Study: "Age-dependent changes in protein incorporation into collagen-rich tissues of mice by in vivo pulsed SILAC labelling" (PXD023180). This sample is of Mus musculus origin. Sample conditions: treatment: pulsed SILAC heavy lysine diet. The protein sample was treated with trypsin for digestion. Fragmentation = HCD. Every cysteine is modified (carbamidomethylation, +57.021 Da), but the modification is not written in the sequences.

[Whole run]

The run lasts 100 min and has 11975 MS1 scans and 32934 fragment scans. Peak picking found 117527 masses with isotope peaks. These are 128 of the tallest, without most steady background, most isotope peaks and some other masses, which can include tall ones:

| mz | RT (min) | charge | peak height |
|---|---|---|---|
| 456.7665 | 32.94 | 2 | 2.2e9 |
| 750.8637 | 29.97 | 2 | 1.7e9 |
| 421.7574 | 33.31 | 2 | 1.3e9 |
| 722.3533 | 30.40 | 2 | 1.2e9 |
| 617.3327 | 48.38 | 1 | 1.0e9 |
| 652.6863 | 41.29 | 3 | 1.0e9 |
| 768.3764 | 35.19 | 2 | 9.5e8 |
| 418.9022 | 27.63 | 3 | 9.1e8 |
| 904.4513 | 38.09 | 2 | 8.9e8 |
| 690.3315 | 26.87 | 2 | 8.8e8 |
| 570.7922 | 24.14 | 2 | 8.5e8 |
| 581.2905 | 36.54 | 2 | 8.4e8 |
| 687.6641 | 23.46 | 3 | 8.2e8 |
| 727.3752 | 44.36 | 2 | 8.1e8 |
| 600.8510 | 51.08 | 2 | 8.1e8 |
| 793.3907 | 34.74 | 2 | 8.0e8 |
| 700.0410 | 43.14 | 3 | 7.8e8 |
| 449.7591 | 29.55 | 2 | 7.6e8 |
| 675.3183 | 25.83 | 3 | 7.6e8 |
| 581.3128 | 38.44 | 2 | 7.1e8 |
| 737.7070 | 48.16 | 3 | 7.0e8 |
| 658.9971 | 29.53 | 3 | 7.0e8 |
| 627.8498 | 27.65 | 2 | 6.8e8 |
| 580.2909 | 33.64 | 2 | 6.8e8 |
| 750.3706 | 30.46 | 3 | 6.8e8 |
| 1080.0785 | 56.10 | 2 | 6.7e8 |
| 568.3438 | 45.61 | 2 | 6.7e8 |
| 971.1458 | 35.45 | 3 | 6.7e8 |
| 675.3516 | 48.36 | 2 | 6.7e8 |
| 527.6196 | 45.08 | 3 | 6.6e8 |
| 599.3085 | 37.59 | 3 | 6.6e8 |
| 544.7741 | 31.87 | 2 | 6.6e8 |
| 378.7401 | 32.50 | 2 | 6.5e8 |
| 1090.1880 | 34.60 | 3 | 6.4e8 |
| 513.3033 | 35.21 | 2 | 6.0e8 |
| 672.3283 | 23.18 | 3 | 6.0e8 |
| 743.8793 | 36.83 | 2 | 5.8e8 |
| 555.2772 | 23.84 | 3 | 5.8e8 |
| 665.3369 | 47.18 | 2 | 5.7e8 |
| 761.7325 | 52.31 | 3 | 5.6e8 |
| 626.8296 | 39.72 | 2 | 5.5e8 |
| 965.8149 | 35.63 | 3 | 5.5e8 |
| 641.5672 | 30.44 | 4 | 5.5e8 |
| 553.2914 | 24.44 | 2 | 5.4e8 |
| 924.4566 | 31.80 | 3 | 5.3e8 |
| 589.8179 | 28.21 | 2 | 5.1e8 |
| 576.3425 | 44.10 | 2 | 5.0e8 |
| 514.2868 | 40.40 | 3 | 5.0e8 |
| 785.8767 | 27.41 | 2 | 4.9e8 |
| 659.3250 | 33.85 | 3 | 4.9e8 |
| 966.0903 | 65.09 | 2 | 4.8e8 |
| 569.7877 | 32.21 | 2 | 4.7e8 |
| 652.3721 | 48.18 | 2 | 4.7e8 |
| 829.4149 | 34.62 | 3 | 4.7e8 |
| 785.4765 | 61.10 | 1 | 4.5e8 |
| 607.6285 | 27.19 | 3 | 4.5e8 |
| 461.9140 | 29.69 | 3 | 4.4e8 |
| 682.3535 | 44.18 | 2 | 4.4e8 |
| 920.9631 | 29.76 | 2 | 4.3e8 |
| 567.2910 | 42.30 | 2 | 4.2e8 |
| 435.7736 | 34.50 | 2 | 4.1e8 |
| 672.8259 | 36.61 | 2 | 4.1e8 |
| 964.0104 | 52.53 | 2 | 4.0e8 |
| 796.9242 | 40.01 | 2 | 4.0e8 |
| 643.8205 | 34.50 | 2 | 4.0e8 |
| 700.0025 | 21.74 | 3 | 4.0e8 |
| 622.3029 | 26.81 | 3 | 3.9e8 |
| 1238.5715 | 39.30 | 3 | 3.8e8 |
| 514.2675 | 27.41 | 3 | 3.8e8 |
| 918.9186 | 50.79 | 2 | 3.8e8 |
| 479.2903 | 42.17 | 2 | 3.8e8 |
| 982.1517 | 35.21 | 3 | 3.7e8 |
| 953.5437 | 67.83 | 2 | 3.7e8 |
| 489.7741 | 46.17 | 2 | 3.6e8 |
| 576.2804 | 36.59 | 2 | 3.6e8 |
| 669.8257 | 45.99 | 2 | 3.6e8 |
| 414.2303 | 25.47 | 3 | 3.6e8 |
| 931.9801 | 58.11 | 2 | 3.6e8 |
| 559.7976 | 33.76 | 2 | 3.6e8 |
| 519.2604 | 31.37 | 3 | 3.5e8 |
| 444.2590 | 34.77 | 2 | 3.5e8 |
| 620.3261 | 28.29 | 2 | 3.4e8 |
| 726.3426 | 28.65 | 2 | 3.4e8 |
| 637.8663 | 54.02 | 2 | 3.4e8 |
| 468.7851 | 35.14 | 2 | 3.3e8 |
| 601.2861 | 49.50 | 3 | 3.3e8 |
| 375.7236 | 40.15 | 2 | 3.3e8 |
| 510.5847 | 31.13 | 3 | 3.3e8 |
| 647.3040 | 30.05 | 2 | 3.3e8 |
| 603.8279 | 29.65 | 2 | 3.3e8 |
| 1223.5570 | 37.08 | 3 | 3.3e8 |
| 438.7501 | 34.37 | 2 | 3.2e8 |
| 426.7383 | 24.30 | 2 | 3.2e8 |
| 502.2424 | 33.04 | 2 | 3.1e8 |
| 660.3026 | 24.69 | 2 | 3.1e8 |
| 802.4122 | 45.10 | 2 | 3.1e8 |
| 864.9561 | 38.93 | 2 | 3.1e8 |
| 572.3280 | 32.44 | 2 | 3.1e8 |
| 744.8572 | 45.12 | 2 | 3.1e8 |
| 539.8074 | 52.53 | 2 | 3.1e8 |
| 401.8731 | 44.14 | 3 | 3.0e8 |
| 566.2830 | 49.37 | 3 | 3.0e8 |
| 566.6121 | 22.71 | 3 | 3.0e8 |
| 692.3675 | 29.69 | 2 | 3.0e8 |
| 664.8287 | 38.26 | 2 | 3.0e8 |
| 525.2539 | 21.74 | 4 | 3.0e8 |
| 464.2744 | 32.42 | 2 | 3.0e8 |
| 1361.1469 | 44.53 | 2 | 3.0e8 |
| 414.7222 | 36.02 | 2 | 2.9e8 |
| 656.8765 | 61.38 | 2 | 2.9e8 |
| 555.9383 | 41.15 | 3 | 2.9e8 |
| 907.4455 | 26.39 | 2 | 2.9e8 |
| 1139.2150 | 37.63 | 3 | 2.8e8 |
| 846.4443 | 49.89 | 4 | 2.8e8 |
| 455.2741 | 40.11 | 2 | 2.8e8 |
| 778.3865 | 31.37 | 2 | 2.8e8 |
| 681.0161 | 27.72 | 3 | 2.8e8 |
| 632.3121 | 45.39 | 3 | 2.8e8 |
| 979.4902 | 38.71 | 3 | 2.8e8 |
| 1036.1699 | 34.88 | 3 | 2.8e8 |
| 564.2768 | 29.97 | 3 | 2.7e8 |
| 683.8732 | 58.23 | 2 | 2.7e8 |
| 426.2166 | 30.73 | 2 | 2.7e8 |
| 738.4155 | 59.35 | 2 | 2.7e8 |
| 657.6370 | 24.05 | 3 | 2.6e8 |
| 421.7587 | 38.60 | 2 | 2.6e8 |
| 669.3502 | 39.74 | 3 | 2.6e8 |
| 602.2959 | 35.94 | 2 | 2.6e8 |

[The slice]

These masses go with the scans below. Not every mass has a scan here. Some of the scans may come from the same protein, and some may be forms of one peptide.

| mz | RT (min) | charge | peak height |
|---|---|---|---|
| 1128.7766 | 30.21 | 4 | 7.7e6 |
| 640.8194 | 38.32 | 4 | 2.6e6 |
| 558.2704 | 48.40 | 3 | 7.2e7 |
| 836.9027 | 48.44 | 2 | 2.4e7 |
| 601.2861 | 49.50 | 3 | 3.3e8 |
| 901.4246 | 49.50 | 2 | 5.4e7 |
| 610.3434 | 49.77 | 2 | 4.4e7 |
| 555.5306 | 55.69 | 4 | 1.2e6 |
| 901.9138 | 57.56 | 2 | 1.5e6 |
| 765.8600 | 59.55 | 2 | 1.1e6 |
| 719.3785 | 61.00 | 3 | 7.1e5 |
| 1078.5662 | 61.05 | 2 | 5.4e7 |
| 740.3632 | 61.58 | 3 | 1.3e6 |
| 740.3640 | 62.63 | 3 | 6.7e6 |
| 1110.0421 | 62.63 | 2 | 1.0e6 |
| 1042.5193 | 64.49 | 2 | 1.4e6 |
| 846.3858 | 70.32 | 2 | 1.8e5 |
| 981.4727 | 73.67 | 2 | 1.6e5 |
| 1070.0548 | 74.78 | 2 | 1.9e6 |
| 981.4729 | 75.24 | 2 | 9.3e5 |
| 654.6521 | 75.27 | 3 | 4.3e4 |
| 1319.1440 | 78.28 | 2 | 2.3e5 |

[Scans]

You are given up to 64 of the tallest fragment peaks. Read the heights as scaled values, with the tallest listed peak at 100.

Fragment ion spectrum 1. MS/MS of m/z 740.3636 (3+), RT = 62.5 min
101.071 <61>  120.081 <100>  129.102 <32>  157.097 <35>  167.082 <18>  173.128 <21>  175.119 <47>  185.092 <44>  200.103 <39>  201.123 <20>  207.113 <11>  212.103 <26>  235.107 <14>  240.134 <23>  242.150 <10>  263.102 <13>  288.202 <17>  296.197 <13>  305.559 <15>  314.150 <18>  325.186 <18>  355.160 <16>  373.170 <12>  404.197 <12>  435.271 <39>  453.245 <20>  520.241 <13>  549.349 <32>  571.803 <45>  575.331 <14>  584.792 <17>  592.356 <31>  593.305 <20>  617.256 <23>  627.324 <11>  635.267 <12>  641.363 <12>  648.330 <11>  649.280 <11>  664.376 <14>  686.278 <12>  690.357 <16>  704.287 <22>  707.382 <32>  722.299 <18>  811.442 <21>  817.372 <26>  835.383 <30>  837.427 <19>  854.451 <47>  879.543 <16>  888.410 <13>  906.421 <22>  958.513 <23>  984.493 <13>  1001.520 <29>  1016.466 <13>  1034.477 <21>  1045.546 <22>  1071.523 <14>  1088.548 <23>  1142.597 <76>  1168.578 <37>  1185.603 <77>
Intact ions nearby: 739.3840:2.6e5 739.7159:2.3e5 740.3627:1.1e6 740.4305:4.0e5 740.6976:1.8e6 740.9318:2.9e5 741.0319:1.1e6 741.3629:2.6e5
Matched peaks: y1 +R at 175.119, y2 +I at 288.202, y3 +F at 435.271, y4 +R[Deamidated] at 592.356, y5 +D at 707.382, y6 +F at 854.451, y7 +F at 1001.520, y8 +S at 1088.548, y9 +P at 1185.603, y9(2+) at 593.305, b3 +EKD at 373.170, b4 +F at 520.241, b5 +D at 635.267, b6 +S at 722.299, b7 +L at 835.383, b8 +A at 906.421, b9 +Q at 1034.477, y4-NH3 at 575.331, y5-NH3 at 690.357, y6-NH3 at 837.427, y7-NH3 at 984.493, y8-NH3 at 1071.523, y9-NH3 at 1168.578, y9-NH3(2+) at 584.792, y10-H2O(2+) at 648.330, b2-H2O at 240.134, b3-H2O at 355.160, b5-H2O at 617.256, b6-H2O at 704.287, b7-H2O at 817.372, b8-H2O at 888.410, b9-H2O at 1016.466, internal PS-CO at 157.097, internal PS-H2O at 167.082, internal SL-CO at 173.128, internal PS at 185.092, internal AQ at 200.103, internal SL at 201.123, internal SF-CO at 207.113, internal SF at 235.107, internal DF at 263.102, Q immonium at 101.071, F immonium at 120.081
Peptide: EKDFDSLAQPSFFDR[Deamidated]FIR (confidence 0.90)
Protein: Collagen alpha-2(VI) chain (Col6a2, Q02788)

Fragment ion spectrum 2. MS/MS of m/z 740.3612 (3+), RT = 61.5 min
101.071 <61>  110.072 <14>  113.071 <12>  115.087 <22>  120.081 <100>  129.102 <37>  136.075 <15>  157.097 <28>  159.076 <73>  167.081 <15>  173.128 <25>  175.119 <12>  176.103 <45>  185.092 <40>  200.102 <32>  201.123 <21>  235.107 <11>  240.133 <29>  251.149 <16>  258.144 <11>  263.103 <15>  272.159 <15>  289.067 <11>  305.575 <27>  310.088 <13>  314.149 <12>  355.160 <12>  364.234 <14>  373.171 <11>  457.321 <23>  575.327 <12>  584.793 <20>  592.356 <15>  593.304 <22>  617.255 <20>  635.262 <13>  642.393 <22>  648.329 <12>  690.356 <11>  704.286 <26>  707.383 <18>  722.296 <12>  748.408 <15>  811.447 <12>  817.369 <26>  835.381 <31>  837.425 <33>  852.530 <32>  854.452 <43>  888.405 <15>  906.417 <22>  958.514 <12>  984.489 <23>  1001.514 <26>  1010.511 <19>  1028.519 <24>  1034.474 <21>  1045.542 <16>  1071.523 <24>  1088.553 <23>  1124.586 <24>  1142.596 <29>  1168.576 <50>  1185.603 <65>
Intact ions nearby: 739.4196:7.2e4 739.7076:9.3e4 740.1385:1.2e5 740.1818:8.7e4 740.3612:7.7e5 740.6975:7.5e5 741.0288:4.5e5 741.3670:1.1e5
Same precursor as scan 1. A modification may sit on another residue here, which would move the fragments between the two sites. Shared peaks include scan 1's b9, y4, y5, y6, y7, y8, y9 and y9(2+).
Matched peaks: y1 +R[Deamidated] at 176.103, y4 +RFI at 592.356, y5 +D at 707.383, y6 +F at 854.452, y7 +F at 1001.514, y8 +S at 1088.553, y9 +P at 1185.603, y9(2+) at 593.304, b2 +EK at 258.144, b3 +D at 373.171, b5 +FD at 635.262, b6 +S at 722.296, b7 +L at 835.381, b8 +A at 906.417, b9 +Q at 1034.474, y1-NH3 at 159.076, y2-NH3 at 272.159, y4-NH3 at 575.327, y5-NH3 at 690.356, y6-NH3 at 837.425, y7-NH3 at 984.489, y8-NH3 at 1071.523, y9-NH3 at 1168.576, y9-NH3(2+) at 584.793, y10-H2O(2+) at 648.329, b2-H2O at 240.133, b3-H2O at 355.160, b5-H2O at 617.255, b6-H2O at 704.286, b7-H2O at 817.369, b8-H2O at 888.405, internal PS-CO at 157.097, internal PS-H2O at 167.081, internal SL-CO at 173.128, internal PS at 185.092, internal AQ at 200.102, internal SL at 201.123, internal SF at 235.107, internal DF at 263.103, Q immonium at 101.071, F immonium at 120.081
Peptide: EKDFDSLAQPSFFDRFIR[Deamidated] (confidence 0.90)
Protein: Collagen alpha-2(VI) chain (Col6a2, Q02788)

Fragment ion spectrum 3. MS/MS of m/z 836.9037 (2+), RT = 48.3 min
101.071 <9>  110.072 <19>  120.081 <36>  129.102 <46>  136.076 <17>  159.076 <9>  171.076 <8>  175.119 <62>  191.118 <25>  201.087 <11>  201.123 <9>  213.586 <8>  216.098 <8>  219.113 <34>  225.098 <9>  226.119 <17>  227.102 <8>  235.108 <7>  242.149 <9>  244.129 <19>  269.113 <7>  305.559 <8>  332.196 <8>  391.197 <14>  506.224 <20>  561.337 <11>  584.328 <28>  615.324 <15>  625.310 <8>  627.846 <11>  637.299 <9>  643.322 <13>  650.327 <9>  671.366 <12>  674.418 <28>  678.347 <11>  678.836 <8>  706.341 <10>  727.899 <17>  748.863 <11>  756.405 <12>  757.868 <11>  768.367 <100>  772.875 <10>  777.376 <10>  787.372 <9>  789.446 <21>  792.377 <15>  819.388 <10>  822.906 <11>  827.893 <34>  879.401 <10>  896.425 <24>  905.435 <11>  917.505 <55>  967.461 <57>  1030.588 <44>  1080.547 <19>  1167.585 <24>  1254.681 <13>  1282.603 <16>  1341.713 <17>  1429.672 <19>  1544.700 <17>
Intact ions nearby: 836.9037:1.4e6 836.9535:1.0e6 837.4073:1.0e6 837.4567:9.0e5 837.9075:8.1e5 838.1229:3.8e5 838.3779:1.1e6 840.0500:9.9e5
Matched peaks: y1 +R at 175.119, y6 at 768.367, y7 +Q at 896.425, y8 +A at 967.461, y9 +L at 1080.547, y10 +S at 1167.585, y11 +D at 1282.603, y12 +F at 1429.672, y13 +D at 1544.700, b2 +KD at 244.129, b3 +F at 391.197, b4 +D at 506.224, b6 +SL at 706.341, b7 +A at 777.376, b8 +Q at 905.435, y7-NH3 at 879.401, b2-H2O at 226.119, b2-NH3 at 227.102, a6 at 678.347, p-H2O(2+) at 827.893, internal SL at 201.123, internal SF at 235.108, Q immonium at 101.071, F immonium at 120.081
Peptide: KDFDSLAQPSFFDR (confidence 0.99)
Protein: Collagen alpha-2(VI) chain (Col6a2, Q02788)

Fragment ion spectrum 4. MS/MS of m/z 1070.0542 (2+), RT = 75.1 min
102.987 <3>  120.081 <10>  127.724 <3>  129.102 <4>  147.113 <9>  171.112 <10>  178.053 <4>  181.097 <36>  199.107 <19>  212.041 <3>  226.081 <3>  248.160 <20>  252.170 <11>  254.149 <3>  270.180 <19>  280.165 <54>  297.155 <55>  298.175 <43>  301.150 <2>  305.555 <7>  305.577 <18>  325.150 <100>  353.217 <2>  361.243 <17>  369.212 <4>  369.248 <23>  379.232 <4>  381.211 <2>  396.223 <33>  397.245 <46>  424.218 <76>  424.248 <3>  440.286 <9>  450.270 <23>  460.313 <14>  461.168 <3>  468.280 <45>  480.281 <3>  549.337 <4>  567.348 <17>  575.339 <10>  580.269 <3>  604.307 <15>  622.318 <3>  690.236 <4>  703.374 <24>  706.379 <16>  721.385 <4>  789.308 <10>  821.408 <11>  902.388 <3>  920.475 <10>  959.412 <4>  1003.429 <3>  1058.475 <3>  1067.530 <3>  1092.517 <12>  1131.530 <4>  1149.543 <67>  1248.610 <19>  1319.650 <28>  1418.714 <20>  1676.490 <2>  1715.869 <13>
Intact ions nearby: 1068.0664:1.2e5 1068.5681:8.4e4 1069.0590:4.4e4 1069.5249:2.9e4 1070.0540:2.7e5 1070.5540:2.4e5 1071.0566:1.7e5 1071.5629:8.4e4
Matched peaks: y1 +K at 147.113, y2 +T at 248.160, y3 +L at 361.243, y4 +V at 460.313, y5 +D at 575.339, y6 +M at 706.379, y7 +D at 821.408, y8 +V at 920.475, y10 +GD at 1092.517, y11 +G at 1149.543, y12 +V at 1248.610, y13 +A at 1319.650, y14 +V at 1418.714, y17 +PTV at 1715.869, b2 +[Gln->pyro-Glu]-QN at 226.081, b3 +V at 325.150, b4 +V at 424.218, b6 +PT at 622.318, b7 +V at 721.385, y1-H2O at 129.102, y11-H2O at 1131.530, b6-H2O at 604.307, b7-H2O at 703.374, a3 at 297.155, a4 at 396.223, internal VA at 171.112, internal PT-H2O at 181.097, internal PT at 199.107, internal VVA at 270.180, internal VPT-H2O at 280.165, internal VPT at 298.175, internal VVAV at 369.248, internal VVPT at 397.245, internal DVDM at 461.168, internal PTVVA at 468.280, internal PTVVAV at 567.348
Peptide: [Gln->pyro-Glu]-QNVVPTVVAVGGDVDMDVLTK (confidence 0.99)
Protein: Collagen alpha-2(VI) chain (Col6a2, Q02788)

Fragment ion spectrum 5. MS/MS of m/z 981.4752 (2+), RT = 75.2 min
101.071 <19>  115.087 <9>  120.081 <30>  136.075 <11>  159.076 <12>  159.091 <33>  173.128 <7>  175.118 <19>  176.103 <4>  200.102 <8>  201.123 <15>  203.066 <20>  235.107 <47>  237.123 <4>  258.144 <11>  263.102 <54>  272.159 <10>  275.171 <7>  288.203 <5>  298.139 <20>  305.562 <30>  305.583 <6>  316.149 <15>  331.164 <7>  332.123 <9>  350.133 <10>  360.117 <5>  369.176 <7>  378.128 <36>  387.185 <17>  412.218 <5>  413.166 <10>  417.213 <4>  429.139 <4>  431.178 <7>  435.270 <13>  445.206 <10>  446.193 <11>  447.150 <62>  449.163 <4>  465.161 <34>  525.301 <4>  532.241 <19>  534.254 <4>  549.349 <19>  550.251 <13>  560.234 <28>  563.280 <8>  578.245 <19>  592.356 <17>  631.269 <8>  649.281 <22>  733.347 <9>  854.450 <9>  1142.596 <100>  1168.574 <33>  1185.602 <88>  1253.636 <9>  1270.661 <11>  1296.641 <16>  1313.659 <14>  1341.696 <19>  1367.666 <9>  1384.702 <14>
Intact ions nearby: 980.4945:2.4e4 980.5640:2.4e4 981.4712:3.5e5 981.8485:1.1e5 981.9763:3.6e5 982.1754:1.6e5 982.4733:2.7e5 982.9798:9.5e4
Against scan 2, the neutral mass is about 257.13 Da lighter. Shared peaks include scan 2's y4, y6 and y9. Moved by the same mass: that scan's b5 to 378.128 (b3 here), b6 to 465.161 (b4 here), b7 to 578.245 (b5 here), b8 to 649.281 (b6 here).
Matched peaks: y1 +R at 175.118, y2 +I at 288.203, y3 +F at 435.270, y4 +R[Deamidated] at 592.356, y6 +FD at 854.450, y9 +PSF at 1185.602, y10 +Q at 1313.659, y11 +A at 1384.702, b2 +DF at 263.102, b3 +D at 378.128, b4 +S at 465.161, b5 +L at 578.245, b6 +A at 649.281, y9-NH3 at 1168.574, y10-NH3 at 1296.641, y11-NH3 at 1367.666, b3-H2O at 360.117, b4-H2O at 447.150, b5-H2O at 560.234, b6-H2O at 631.269, a2 at 235.107, a3 at 350.133, a5 at 550.251, internal SL-CO at 173.128, internal AQ at 200.102, internal SL at 201.123, internal DS at 203.066, internal SLA at 272.159, internal DSL-H2O at 298.139, internal DSL at 316.149, internal DSLA at 387.185, Q immonium at 101.071, F immonium at 120.081
Peptide: DFDSLAQPSFFDR[Deamidated]FIR (confidence 0.90)
Protein: Collagen alpha-2(VI) chain (Col6a2, Q02788)

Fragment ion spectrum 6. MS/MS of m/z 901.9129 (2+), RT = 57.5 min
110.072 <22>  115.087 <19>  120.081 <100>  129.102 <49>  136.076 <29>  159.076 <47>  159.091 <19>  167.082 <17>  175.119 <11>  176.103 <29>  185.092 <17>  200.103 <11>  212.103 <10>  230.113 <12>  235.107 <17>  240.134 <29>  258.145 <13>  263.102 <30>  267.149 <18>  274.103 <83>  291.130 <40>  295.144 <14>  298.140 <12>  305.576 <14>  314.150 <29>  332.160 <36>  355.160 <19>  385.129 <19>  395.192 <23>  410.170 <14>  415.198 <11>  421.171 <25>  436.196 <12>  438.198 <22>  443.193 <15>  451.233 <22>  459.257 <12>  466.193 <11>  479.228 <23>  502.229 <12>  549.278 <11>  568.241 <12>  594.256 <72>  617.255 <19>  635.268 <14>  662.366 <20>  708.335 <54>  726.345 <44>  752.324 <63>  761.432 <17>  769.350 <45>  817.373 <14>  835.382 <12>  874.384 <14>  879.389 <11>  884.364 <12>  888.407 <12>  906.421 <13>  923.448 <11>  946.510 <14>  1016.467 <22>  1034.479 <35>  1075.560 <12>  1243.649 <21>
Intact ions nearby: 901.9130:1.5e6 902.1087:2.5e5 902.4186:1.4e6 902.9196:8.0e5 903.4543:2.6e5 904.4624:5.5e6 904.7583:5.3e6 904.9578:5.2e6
Compared with scan 2, the neutral mass is about 416.25 Da lighter. Shared peaks include that scan's b2, b5, b7, b8, b9 and y1. Shifted by that mass: that scan's y5 to 291.130 (y2 here), y6 to 438.198 (y3 here), y9 to 769.350 (y6 here).
Matched peaks: y1 +R[Deamidated] at 176.103, y2 +D at 291.130, y3 +F at 438.198, y6 +PSF at 769.350, b2 +EK at 258.145, b5 +DFD at 635.268, b7 +SL at 835.382, b8 +A at 906.421, b9 +Q at 1034.479, y1-NH3 at 159.076, y2-NH3 at 274.103, y3-NH3 at 421.171, y4-NH3 at 568.241, y6-NH3 at 752.324, b2-H2O at 240.134, b3-H2O at 355.160, b4-H2O at 502.229, b5-H2O at 617.255, b7-H2O at 817.373, b8-H2O at 888.407, b9-H2O at 1016.467, internal PS-H2O at 167.082, internal PS at 185.092, internal AQ at 200.103, internal SF at 235.107, internal DF at 263.102, internal FF-CO at 267.149, internal FF at 295.144, internal PSF-H2O at 314.150, internal PSF at 332.160, internal FFD at 410.170, internal PSFF at 479.228, internal PSFFD at 594.256, F immonium at 120.081
Peptide: EKDFDSLAQPSFFDR[Deamidated] (confidence 0.90)
Protein: Collagen alpha-2(VI) chain (Col6a2, Q02788)

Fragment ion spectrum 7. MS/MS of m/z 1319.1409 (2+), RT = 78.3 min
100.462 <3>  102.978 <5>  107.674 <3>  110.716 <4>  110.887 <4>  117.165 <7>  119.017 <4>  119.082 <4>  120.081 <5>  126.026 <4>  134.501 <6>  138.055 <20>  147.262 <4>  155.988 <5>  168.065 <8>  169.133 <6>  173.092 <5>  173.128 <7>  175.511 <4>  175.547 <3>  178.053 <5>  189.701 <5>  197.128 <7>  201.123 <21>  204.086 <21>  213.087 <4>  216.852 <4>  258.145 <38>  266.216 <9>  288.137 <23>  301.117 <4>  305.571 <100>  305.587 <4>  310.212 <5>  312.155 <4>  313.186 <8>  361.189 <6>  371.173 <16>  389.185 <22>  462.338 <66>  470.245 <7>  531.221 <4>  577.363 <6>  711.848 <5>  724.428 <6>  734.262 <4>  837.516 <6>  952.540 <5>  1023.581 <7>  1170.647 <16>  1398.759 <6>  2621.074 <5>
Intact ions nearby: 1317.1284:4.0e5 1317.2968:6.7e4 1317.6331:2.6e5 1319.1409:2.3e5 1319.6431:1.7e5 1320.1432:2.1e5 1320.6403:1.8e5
Matched peaks: y2 +IK[Label:13C(6)] at 266.216, y4 +PV at 462.338, y5 +D at 577.363, y6 +F at 724.428, y7 +L at 837.516, y8 +D at 952.540, y9 +A at 1023.581, y10 +F at 1170.647, y12 +EV at 1398.759, b2 +TV at 201.123, b3 +G at 258.145, b4 +M at 389.185, b4-H2O at 371.173, b5-H2O at 470.245, a2 at 173.128, a4 at 361.189, internal PV-CO at 169.133, internal PV at 197.128, internal DP at 213.087, internal VGM at 288.137, internal PVI at 310.212, internal DPV at 312.155, F immonium at 120.081
Peptide: TVGMVAGDEESYEVFADLFDPVIK[Label:13C(6)] (confidence 0.99)
Protein: Creatine kinase S-type, mitochondrial (Ckmt2, Q6P8J7)

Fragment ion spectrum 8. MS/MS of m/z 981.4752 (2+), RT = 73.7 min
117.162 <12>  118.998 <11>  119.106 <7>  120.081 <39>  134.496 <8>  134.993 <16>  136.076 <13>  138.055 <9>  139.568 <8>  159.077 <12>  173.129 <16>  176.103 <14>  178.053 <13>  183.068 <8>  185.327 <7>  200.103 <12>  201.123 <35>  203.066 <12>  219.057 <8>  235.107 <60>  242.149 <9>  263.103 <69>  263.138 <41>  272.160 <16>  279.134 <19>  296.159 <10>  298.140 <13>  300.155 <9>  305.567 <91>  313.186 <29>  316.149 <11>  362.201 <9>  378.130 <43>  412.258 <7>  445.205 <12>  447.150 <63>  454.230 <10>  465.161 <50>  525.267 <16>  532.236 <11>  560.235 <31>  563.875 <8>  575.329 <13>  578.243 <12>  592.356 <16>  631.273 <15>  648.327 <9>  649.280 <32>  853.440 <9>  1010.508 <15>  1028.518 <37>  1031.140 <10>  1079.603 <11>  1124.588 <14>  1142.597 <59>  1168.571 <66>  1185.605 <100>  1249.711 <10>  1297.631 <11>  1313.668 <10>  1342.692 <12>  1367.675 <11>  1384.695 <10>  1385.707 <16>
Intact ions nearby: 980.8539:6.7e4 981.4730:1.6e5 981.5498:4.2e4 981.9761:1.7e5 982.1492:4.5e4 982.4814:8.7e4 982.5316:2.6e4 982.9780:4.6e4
The same precursor as scan 5. A modification may sit on another residue here, which would move the fragments between the two sites. Recurring here: scan 5's b3, b4, b5, b6, y4, y9, y10 and y11.
Matched peaks: y1 +R[Deamidated] at 176.103, y4 +RFI at 592.356, y9 at 1185.605, y10 +Q at 1313.668, y11 +A at 1384.695, b2 +DF at 263.103, b3 +D at 378.130, b4 +S at 465.161, b5 +L at 578.243, b6 +A at 649.280, y1-NH3 at 159.077, y2-NH3 at 272.160, y4-NH3 at 575.329, y9-NH3 at 1168.571, y10-H2O(2+) at 648.327, y11-NH3 at 1367.675, b4-H2O at 447.150, b5-H2O at 560.235, b6-H2O at 631.273, a2 at 235.107, internal SL-CO at 173.129, internal AQ at 200.103, internal SL at 201.123, internal DS at 203.066, internal DSL-H2O at 298.140, internal LAQ at 313.186, internal DSL at 316.149, F immonium at 120.081, y11+i at 1385.707
Peptide: DFDSLAQPSFFDRFIR[Deamidated] (confidence 0.85); or anything else (confidence 0.15)
Protein: Collagen alpha-2(VI) chain (Col6a2, Q02788)

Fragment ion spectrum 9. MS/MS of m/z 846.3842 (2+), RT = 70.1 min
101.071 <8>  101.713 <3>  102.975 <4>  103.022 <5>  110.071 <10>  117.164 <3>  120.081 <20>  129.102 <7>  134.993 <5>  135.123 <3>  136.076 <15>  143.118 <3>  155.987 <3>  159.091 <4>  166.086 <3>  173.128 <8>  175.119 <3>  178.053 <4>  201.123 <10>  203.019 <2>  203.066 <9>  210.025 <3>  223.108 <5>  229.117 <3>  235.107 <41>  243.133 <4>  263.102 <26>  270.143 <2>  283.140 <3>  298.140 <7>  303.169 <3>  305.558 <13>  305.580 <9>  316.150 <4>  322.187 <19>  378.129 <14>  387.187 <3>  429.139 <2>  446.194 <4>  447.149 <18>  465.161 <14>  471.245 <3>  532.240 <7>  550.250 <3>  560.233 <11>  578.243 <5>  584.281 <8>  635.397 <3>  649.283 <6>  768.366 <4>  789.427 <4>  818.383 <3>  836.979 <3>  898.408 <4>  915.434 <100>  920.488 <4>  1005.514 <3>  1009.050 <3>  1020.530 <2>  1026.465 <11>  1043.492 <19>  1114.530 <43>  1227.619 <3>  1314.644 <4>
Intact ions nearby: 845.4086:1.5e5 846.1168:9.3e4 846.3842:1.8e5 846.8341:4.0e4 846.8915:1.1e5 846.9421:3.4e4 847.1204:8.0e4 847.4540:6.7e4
Against scan 5, this peptide measures about 270.18 Da lighter. The peaks in common include scan 5's b2, b3, b4, b5 and b6. Shifted by that mass: that scan's y6 to 584.281 (y4 here), y9 to 915.434 (y7 here), y10 to 1043.492 (y8 here), y11 to 1114.530 (y9 here).
Matched peaks: y1 +F at 166.086, y2 +R at 322.187, y4 +FD at 584.281, y6 +SF at 818.383, y7 +P at 915.434, y8 +Q at 1043.492, y9 +A at 1114.530, y10 +L at 1227.619, y11 +S at 1314.644, b2 +DF at 263.102, b3 +D at 378.129, b4 +S at 465.161, b5 +L at 578.243, b6 +A at 649.283, y7-NH3 at 898.408, y8-NH3 at 1026.465, b4-H2O at 447.149, b5-H2O at 560.233, a2 at 235.107, a5 at 550.250, internal SL-CO at 173.128, internal SL at 201.123, internal DS at 203.066, internal DSL-H2O at 298.140, internal DSL at 316.150, internal DSLA at 387.187, Q immonium at 101.071, F immonium at 120.081
Peptide: DFDSLAQPSFFDRF (confidence 0.90)
Protein: Collagen alpha-2(VI) chain (Col6a2, Q02788)

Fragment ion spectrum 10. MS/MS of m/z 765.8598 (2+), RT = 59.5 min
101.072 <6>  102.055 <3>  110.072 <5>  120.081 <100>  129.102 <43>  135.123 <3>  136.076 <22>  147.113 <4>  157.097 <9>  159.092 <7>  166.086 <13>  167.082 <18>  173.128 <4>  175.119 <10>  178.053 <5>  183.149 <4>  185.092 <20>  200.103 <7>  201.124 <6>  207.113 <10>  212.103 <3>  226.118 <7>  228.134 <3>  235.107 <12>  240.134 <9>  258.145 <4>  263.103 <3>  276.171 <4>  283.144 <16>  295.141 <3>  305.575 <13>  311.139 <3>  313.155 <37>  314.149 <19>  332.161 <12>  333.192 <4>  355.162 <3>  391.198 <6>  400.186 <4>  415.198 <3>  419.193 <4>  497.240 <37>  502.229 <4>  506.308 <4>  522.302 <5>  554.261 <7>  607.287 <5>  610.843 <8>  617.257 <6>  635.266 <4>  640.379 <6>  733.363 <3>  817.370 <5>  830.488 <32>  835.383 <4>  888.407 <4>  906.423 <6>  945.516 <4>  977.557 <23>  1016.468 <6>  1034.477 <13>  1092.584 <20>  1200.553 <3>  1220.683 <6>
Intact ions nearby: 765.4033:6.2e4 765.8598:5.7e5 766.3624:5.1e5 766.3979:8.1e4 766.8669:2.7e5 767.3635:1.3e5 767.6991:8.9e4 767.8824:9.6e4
Against scan 6, this peptide measures about 272.11 Da lighter. The peaks in common include that scan's b2, b5, b7, b8 and b9. Moved by the same mass: scan 6's y3 to 166.086 (y1 here), y6 to 497.240 (y4 here).
Matched peaks: y1 +F at 166.086, y2 +F at 313.155, y3 +S at 400.186, y4 +P at 497.240, b2 +EK at 258.145, b5 +DFD at 635.266, b7 +SL at 835.383, b8 +A at 906.423, b9 +Q at 1034.477, y5-H2O at 607.287, b2-H2O at 240.134, b3-H2O at 355.162, b4-H2O at 502.229, b5-H2O at 617.257, b7-H2O at 817.370, b8-H2O at 888.407, b9-H2O at 1016.468, b11-H2O at 1200.553, a1 at 102.055, internal PSF-H2O at 314.149, internal PSF at 332.161, internal KDF at 391.198, Q immonium at 101.072, F immonium at 120.081
Peptide: EKDFDSLAQPSFF (confidence 0.99)
Protein: Collagen alpha-2(VI) chain (Col6a2, Q02788)

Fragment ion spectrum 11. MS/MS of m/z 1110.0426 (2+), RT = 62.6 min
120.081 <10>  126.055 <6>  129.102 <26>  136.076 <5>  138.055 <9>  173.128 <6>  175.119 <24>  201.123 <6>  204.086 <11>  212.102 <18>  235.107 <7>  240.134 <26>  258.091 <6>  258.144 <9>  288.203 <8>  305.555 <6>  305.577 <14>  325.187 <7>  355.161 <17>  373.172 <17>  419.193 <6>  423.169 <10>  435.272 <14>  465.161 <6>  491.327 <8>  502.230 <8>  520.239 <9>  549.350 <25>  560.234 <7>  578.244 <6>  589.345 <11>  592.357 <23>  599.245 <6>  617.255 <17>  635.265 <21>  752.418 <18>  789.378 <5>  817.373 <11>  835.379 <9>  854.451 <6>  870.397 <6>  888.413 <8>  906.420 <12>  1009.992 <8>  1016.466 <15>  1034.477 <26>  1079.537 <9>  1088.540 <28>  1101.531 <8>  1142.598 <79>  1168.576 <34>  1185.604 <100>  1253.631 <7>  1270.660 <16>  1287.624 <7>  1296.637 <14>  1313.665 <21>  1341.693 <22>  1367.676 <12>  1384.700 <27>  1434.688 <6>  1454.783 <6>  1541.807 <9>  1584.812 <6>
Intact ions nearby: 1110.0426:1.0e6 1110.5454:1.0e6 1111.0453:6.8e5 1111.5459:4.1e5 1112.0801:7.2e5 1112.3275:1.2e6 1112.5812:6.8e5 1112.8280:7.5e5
Same neutral mass as scan 1, in a different charge state and at about the same time. Recurring here: that scan's b8, b9, y1, y2, y3, y4, y6 and y9.
Matched peaks: y1 +R at 175.119, y2 +I at 288.203, y3 +F at 435.272, y4 +R[Deamidated] at 592.357, y6 +FD at 854.451, y9 +PSF at 1185.604, y10 +Q at 1313.665, y11 +A at 1384.700, y13 +SL at 1584.812, b2 +EK at 258.144, b3 +D at 373.172, b4 +F at 520.239, b5 +D at 635.265, b7 +SL at 835.379, b8 +A at 906.420, b9 +Q at 1034.477, y9-NH3 at 1168.576, y10-NH3 at 1296.637, y11-NH3 at 1367.676, b2-H2O at 240.134, b3-H2O at 355.161, b4-H2O at 502.230, b5-H2O at 617.255, b7-H2O at 817.373, b8-H2O at 888.413, b9-H2O at 1016.466, p-NH3(2+) at 1101.531, internal SL-CO at 173.128, internal SL at 201.123, internal SF at 235.107, internal DFDS at 465.161, F immonium at 120.081
Peptide: EKDFDSLAQPSFFDR[Deamidated]FIR (confidence 0.90)
Protein: Collagen alpha-2(VI) chain (Col6a2, Q02788)

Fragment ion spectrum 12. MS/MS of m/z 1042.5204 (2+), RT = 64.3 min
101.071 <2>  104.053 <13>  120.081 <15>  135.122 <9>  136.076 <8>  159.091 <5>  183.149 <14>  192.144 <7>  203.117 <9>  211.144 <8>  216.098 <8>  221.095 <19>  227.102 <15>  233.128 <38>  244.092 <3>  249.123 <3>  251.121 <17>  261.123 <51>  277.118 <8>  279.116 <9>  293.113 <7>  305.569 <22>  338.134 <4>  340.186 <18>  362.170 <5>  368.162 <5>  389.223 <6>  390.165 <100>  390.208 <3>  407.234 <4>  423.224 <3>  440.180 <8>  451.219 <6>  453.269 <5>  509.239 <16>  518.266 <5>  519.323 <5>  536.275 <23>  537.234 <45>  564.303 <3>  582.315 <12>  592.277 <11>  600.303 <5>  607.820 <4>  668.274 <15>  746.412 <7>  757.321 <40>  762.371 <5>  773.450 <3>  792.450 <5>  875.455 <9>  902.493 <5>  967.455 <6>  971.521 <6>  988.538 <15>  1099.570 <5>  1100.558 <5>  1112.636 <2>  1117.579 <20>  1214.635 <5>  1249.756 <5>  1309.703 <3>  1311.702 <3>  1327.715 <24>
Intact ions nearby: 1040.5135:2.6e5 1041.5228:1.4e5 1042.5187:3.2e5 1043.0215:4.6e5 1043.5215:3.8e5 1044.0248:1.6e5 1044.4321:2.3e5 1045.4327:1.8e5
Matched peaks: y2 +MA at 221.095, y3 +F at 368.162, y6 +PYE at 757.321, y8 +PI at 967.455, b2 +TN at 216.098, b4 +GK[Label:13C(6)] at 407.234, b5 +E at 536.275, b7 +PE at 762.371, b8 +L at 875.455, b9 +L at 988.538, b10 +E at 1117.579, b11 +P at 1214.635, b11(2+) at 607.820, b12 +I at 1327.715, b4-H2O at 389.223, b4-NH3 at 390.208, b5-H2O at 518.266, b9-NH3 at 971.521, b10-H2O at 1099.570, b10-NH3 at 1100.558, b12-H2O at 1309.703, internal PEL at 340.186, internal PYE at 390.165, internal YEF at 440.180, internal PELL at 453.269, internal PYEF at 537.234, internal PELLE at 582.315, internal PIPYE at 600.303, internal PYEFM at 668.274, M immonium at 104.053, F immonium at 120.081, Y immonium at 136.076
Peptide: TNGK[Label:13C(6)]EPELLEPIPYEFMA (confidence 0.99)
Protein: Large ribosomal subunit protein eL21 (Rpl21, O09167)

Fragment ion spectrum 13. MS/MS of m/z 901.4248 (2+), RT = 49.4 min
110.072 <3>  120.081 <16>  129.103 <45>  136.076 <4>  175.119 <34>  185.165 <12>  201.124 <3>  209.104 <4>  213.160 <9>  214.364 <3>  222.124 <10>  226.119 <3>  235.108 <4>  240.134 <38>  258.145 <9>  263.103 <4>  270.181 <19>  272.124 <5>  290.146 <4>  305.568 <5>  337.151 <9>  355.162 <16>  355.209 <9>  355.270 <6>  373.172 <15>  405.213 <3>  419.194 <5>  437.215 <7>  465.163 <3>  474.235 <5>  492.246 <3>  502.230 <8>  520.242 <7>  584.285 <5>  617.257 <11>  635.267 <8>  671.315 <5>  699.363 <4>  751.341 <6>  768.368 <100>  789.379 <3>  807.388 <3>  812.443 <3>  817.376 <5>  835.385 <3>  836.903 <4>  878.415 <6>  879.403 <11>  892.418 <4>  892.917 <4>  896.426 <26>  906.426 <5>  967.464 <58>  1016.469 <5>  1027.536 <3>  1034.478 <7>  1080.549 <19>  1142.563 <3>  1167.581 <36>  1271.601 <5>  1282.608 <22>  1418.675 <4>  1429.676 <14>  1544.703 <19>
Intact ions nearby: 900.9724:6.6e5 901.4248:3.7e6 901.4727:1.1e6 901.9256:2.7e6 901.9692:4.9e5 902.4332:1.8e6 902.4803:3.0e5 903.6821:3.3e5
Relative to scan 6, the neutral mass is about 0.98 Da lighter. Shared peaks include that scan's b2, b5, b7, b8 and b9. Moved by the same mass: scan 6's y2 to 290.146, y3 to 437.215, y6 to 768.368.
Matched peaks: y1 +R at 175.119, y2 +D at 290.146, y3 +F at 437.215, y4 +F at 584.285, y5 +S at 671.315, y6 +P at 768.368, y7 +Q at 896.426, y8 +A at 967.464, y9 +L at 1080.549, y10 +S at 1167.581, y11 +D at 1282.608, y12 +F at 1429.676, y13 +D at 1544.703, y14(2+) +K at 836.903, b2 +EK at 258.145, b3 +D at 373.172, b4 +F at 520.242, b5 +D at 635.267, b7 +SL at 835.385, b8 +A at 906.426, b9 +Q at 1034.478, y6-NH3 at 751.341, y7-H2O at 878.415, y7-NH3 at 879.403, b2-H2O at 240.134, b3-H2O at 355.162, b4-H2O at 502.230, b5-H2O at 617.257, b7-H2O at 817.376, b9-H2O at 1016.469, a4 at 492.246, a7 at 807.388, p-H2O(2+) at 892.418, p-NH3(2+) at 892.917, internal SL at 201.124, internal QP at 226.119, internal SF at 235.108, internal DF at 263.103, internal DFDS at 465.163, F immonium at 120.081
Peptide: EKDFDSLAQPSFFDR (confidence 0.99)
Protein: Collagen alpha-2(VI) chain (Col6a2, Q02788)

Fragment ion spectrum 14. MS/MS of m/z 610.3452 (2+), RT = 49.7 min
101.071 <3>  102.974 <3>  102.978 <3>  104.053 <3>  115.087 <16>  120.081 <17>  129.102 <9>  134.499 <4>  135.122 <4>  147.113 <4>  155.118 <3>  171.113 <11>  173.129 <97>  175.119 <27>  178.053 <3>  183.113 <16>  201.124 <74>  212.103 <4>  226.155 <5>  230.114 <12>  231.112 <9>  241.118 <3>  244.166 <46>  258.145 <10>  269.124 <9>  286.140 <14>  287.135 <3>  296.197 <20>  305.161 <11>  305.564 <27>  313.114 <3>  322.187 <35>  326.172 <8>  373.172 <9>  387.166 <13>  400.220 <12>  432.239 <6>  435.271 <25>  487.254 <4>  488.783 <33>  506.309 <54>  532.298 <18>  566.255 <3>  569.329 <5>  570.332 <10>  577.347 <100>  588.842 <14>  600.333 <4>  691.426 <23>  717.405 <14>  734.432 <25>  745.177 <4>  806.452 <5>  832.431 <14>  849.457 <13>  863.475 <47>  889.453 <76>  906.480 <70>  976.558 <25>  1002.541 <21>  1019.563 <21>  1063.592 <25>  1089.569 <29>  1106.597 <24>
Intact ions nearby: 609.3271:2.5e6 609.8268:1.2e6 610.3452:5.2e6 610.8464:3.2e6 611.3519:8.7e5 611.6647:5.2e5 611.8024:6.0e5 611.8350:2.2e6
Matched peaks: y1 +R at 175.119, y2 +F at 322.187, y3 +I at 435.271, y4 +A at 506.309, y5 +A at 577.347, y6 +R[Deamidated] at 734.432, y7 +D at 849.457, y8 +G at 906.480, y9 +L at 1019.563, y10 +S at 1106.597, b2 +IS at 201.124, y2-NH3 at 305.161, y6-NH3 at 717.405, y7-NH3 at 832.431, y8-NH3 at 889.453, y9-NH3 at 1002.541, y10-NH3 at 1089.569, b2-H2O at 183.113, b3-H2O at 296.197, a2 at 173.129, internal LG at 171.113, internal SLG at 258.145, internal LGD at 286.140, internal SLGD at 373.172, F immonium at 120.081
Peptide: ISLGDR[Deamidated]AAIFR (confidence 0.90)
Protein: Collagen alpha-2(VI) chain (Col6a2, Q02788)

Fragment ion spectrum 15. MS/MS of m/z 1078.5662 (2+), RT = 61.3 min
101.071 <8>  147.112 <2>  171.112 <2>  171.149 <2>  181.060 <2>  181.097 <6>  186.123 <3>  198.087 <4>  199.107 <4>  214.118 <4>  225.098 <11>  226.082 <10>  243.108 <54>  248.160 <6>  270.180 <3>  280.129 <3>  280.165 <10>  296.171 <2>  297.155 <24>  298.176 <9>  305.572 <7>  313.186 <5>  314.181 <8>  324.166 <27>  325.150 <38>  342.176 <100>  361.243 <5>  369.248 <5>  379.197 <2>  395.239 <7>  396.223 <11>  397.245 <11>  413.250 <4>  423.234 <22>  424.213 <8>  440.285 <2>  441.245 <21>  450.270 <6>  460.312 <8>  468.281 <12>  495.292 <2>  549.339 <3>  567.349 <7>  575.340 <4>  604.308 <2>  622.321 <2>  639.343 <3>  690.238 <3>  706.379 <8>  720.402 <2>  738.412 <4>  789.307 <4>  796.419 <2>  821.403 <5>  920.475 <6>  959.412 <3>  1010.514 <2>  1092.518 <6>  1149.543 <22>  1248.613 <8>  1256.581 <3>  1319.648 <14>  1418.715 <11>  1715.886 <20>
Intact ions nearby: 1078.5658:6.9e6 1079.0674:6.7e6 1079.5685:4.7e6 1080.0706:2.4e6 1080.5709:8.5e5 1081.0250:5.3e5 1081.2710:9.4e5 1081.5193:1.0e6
Compared with scan 4, this peptide measures about 17.02 Da heavier. Shared peaks include that scan's y7, y8, y10, y11, y12, y13, y14 and y17. Moved by the same mass: scan 4's b2 to 243.108, b3 to 342.176, b4 to 441.245, b6 to 639.343, b7 to 738.412.
Matched peaks: y1 +K at 147.112, y2 +T at 248.160, y3 +L at 361.243, y4 +V at 460.312, y5 +D at 575.340, y6 +M at 706.379, y7 +D at 821.403, y8 +V at 920.475, y10 +GD at 1092.518, y11 +G at 1149.543, y12 +V at 1248.613, y13 +A at 1319.648, y14 +V at 1418.715, y17 +PTV at 1715.886, b2 +QN at 243.108, b3 +V at 342.176, b4 +V at 441.245, b6 +PT at 639.343, b7 +V at 738.412, b2-H2O at 225.098, b2-NH3 at 226.082, b3-H2O at 324.166, b3-NH3 at 325.150, b4-H2O at 423.234, b6-NH3 at 622.321, b7-H2O at 720.402, a1 at 101.071, a3 at 314.181, a4 at 413.250, internal VA at 171.112, internal PT-H2O at 181.097, internal NV-CO at 186.123, internal PT at 199.107, internal NV at 214.118, internal VVA at 270.180, internal VPT-H2O at 280.165, internal VPT at 298.176, internal NVV at 313.186, internal VVAV at 369.248, internal VVPT at 397.245, internal PTVVA at 468.281, internal PTVVAV at 567.349
Peptide: QNVVPTVVAVGGDVDMDVLTK (confidence 0.99)
Protein: Collagen alpha-2(VI) chain (Col6a2, Q02788)

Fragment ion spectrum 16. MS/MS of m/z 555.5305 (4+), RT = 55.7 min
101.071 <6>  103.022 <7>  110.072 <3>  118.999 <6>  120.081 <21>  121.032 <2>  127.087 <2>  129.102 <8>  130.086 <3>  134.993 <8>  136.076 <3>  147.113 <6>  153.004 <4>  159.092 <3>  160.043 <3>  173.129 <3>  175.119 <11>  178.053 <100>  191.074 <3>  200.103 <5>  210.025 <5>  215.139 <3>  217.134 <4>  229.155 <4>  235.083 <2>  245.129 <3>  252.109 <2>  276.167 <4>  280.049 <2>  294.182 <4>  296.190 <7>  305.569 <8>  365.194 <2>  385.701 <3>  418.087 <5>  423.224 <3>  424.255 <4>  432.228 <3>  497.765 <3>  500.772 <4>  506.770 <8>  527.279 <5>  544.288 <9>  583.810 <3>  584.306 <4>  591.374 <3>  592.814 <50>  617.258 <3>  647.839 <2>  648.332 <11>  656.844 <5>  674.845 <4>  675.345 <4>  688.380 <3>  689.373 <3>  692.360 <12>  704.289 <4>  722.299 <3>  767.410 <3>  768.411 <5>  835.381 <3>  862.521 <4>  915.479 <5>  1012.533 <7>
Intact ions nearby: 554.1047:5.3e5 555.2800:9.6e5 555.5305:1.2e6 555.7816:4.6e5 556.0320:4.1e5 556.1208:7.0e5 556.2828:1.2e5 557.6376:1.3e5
Matched peaks: y1 +R at 175.119, y4 +RFI at 591.374, y4(2+) at 296.190, y7(2+) +FFD at 500.772, y8(2+) +S at 544.288, y9(2+) +P at 592.814, y10(2+) +Q at 656.844, y11(2+) +A at 692.360, b6 at 722.299, b7 +L at 835.381, y5-NH3 at 689.373, y9-H2O(2+) at 583.810, y9-NH3(2+) at 584.306, y10-H2O(2+) at 647.839, y10-NH3(2+) at 648.332, b4-NH3(2+) at 252.109, b5-H2O at 617.258, b6-H2O at 704.289, Q immonium at 101.071, F immonium at 120.081
Peptide: EKDFDSLAQPSFFDRFIR isolated at M+1 (confidence 0.90)
Protein: Collagen alpha-2(VI) chain (Col6a2, Q02788)

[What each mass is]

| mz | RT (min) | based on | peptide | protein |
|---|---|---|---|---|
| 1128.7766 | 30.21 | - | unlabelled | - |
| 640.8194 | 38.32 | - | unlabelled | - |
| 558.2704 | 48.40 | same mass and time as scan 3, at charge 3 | KDFDSLAQPSFFDR | Col6a2 |
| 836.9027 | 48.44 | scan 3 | KDFDSLAQPSFFDR | Col6a2 |
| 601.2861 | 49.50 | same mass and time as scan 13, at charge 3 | EKDFDSLAQPSFFDR | Col6a2 |
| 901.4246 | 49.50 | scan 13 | EKDFDSLAQPSFFDR | Col6a2 |
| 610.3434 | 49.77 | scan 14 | ISLGDR[Deamidated]AAIFR | Col6a2 |
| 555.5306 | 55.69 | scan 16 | EKDFDSLAQPSFFDRFIR isolated at M+1 | Col6a2 |
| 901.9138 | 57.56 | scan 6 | EKDFDSLAQPSFFDR[Deamidated] | Col6a2 |
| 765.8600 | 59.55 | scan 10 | EKDFDSLAQPSFF | Col6a2 |
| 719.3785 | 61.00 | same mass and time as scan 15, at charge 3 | QNVVPTVVAVGGDVDMDVLTK | Col6a2 |
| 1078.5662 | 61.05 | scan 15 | QNVVPTVVAVGGDVDMDVLTK | Col6a2 |
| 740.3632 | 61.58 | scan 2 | EKDFDSLAQPSFFDRFIR[Deamidated] | Col6a2 |
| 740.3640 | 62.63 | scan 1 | EKDFDSLAQPSFFDR[Deamidated]FIR | Col6a2 |
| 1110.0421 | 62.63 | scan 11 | EKDFDSLAQPSFFDR[Deamidated]FIR | Col6a2 |
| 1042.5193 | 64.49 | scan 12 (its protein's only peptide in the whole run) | TNGK[Label:13C(6)]EPELLEPIPYEFMA | Rpl21 (rests on one peptide) |
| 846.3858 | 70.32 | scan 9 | DFDSLAQPSFFDRF | Col6a2 |
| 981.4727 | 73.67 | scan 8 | DFDSLAQPSFFDRFIR[Deamidated] | Col6a2 |
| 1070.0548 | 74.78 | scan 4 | [Gln->pyro-Glu]-QNVVPTVVAVGGDVDMDVLTK | Col6a2 |
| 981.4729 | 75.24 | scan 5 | DFDSLAQPSFFDR[Deamidated]FIR | Col6a2 |
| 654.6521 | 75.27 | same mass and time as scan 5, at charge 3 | DFDSLAQPSFFDR[Deamidated]FIR | Col6a2 |
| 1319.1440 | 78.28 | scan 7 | TVGMVAGDEESYEVFADLFDPVIK[Label:13C(6)] | Ckmt2 |

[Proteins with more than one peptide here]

- Scans 1, 2, 3, 4, 5, 6, 8, 9, 10, 11, 13, 14, 15 and 16: 8 peptides of Collagen alpha-2(VI) chain (Col6a2, Q02788). These scans cover residues 982-1031 of its 1034 residues.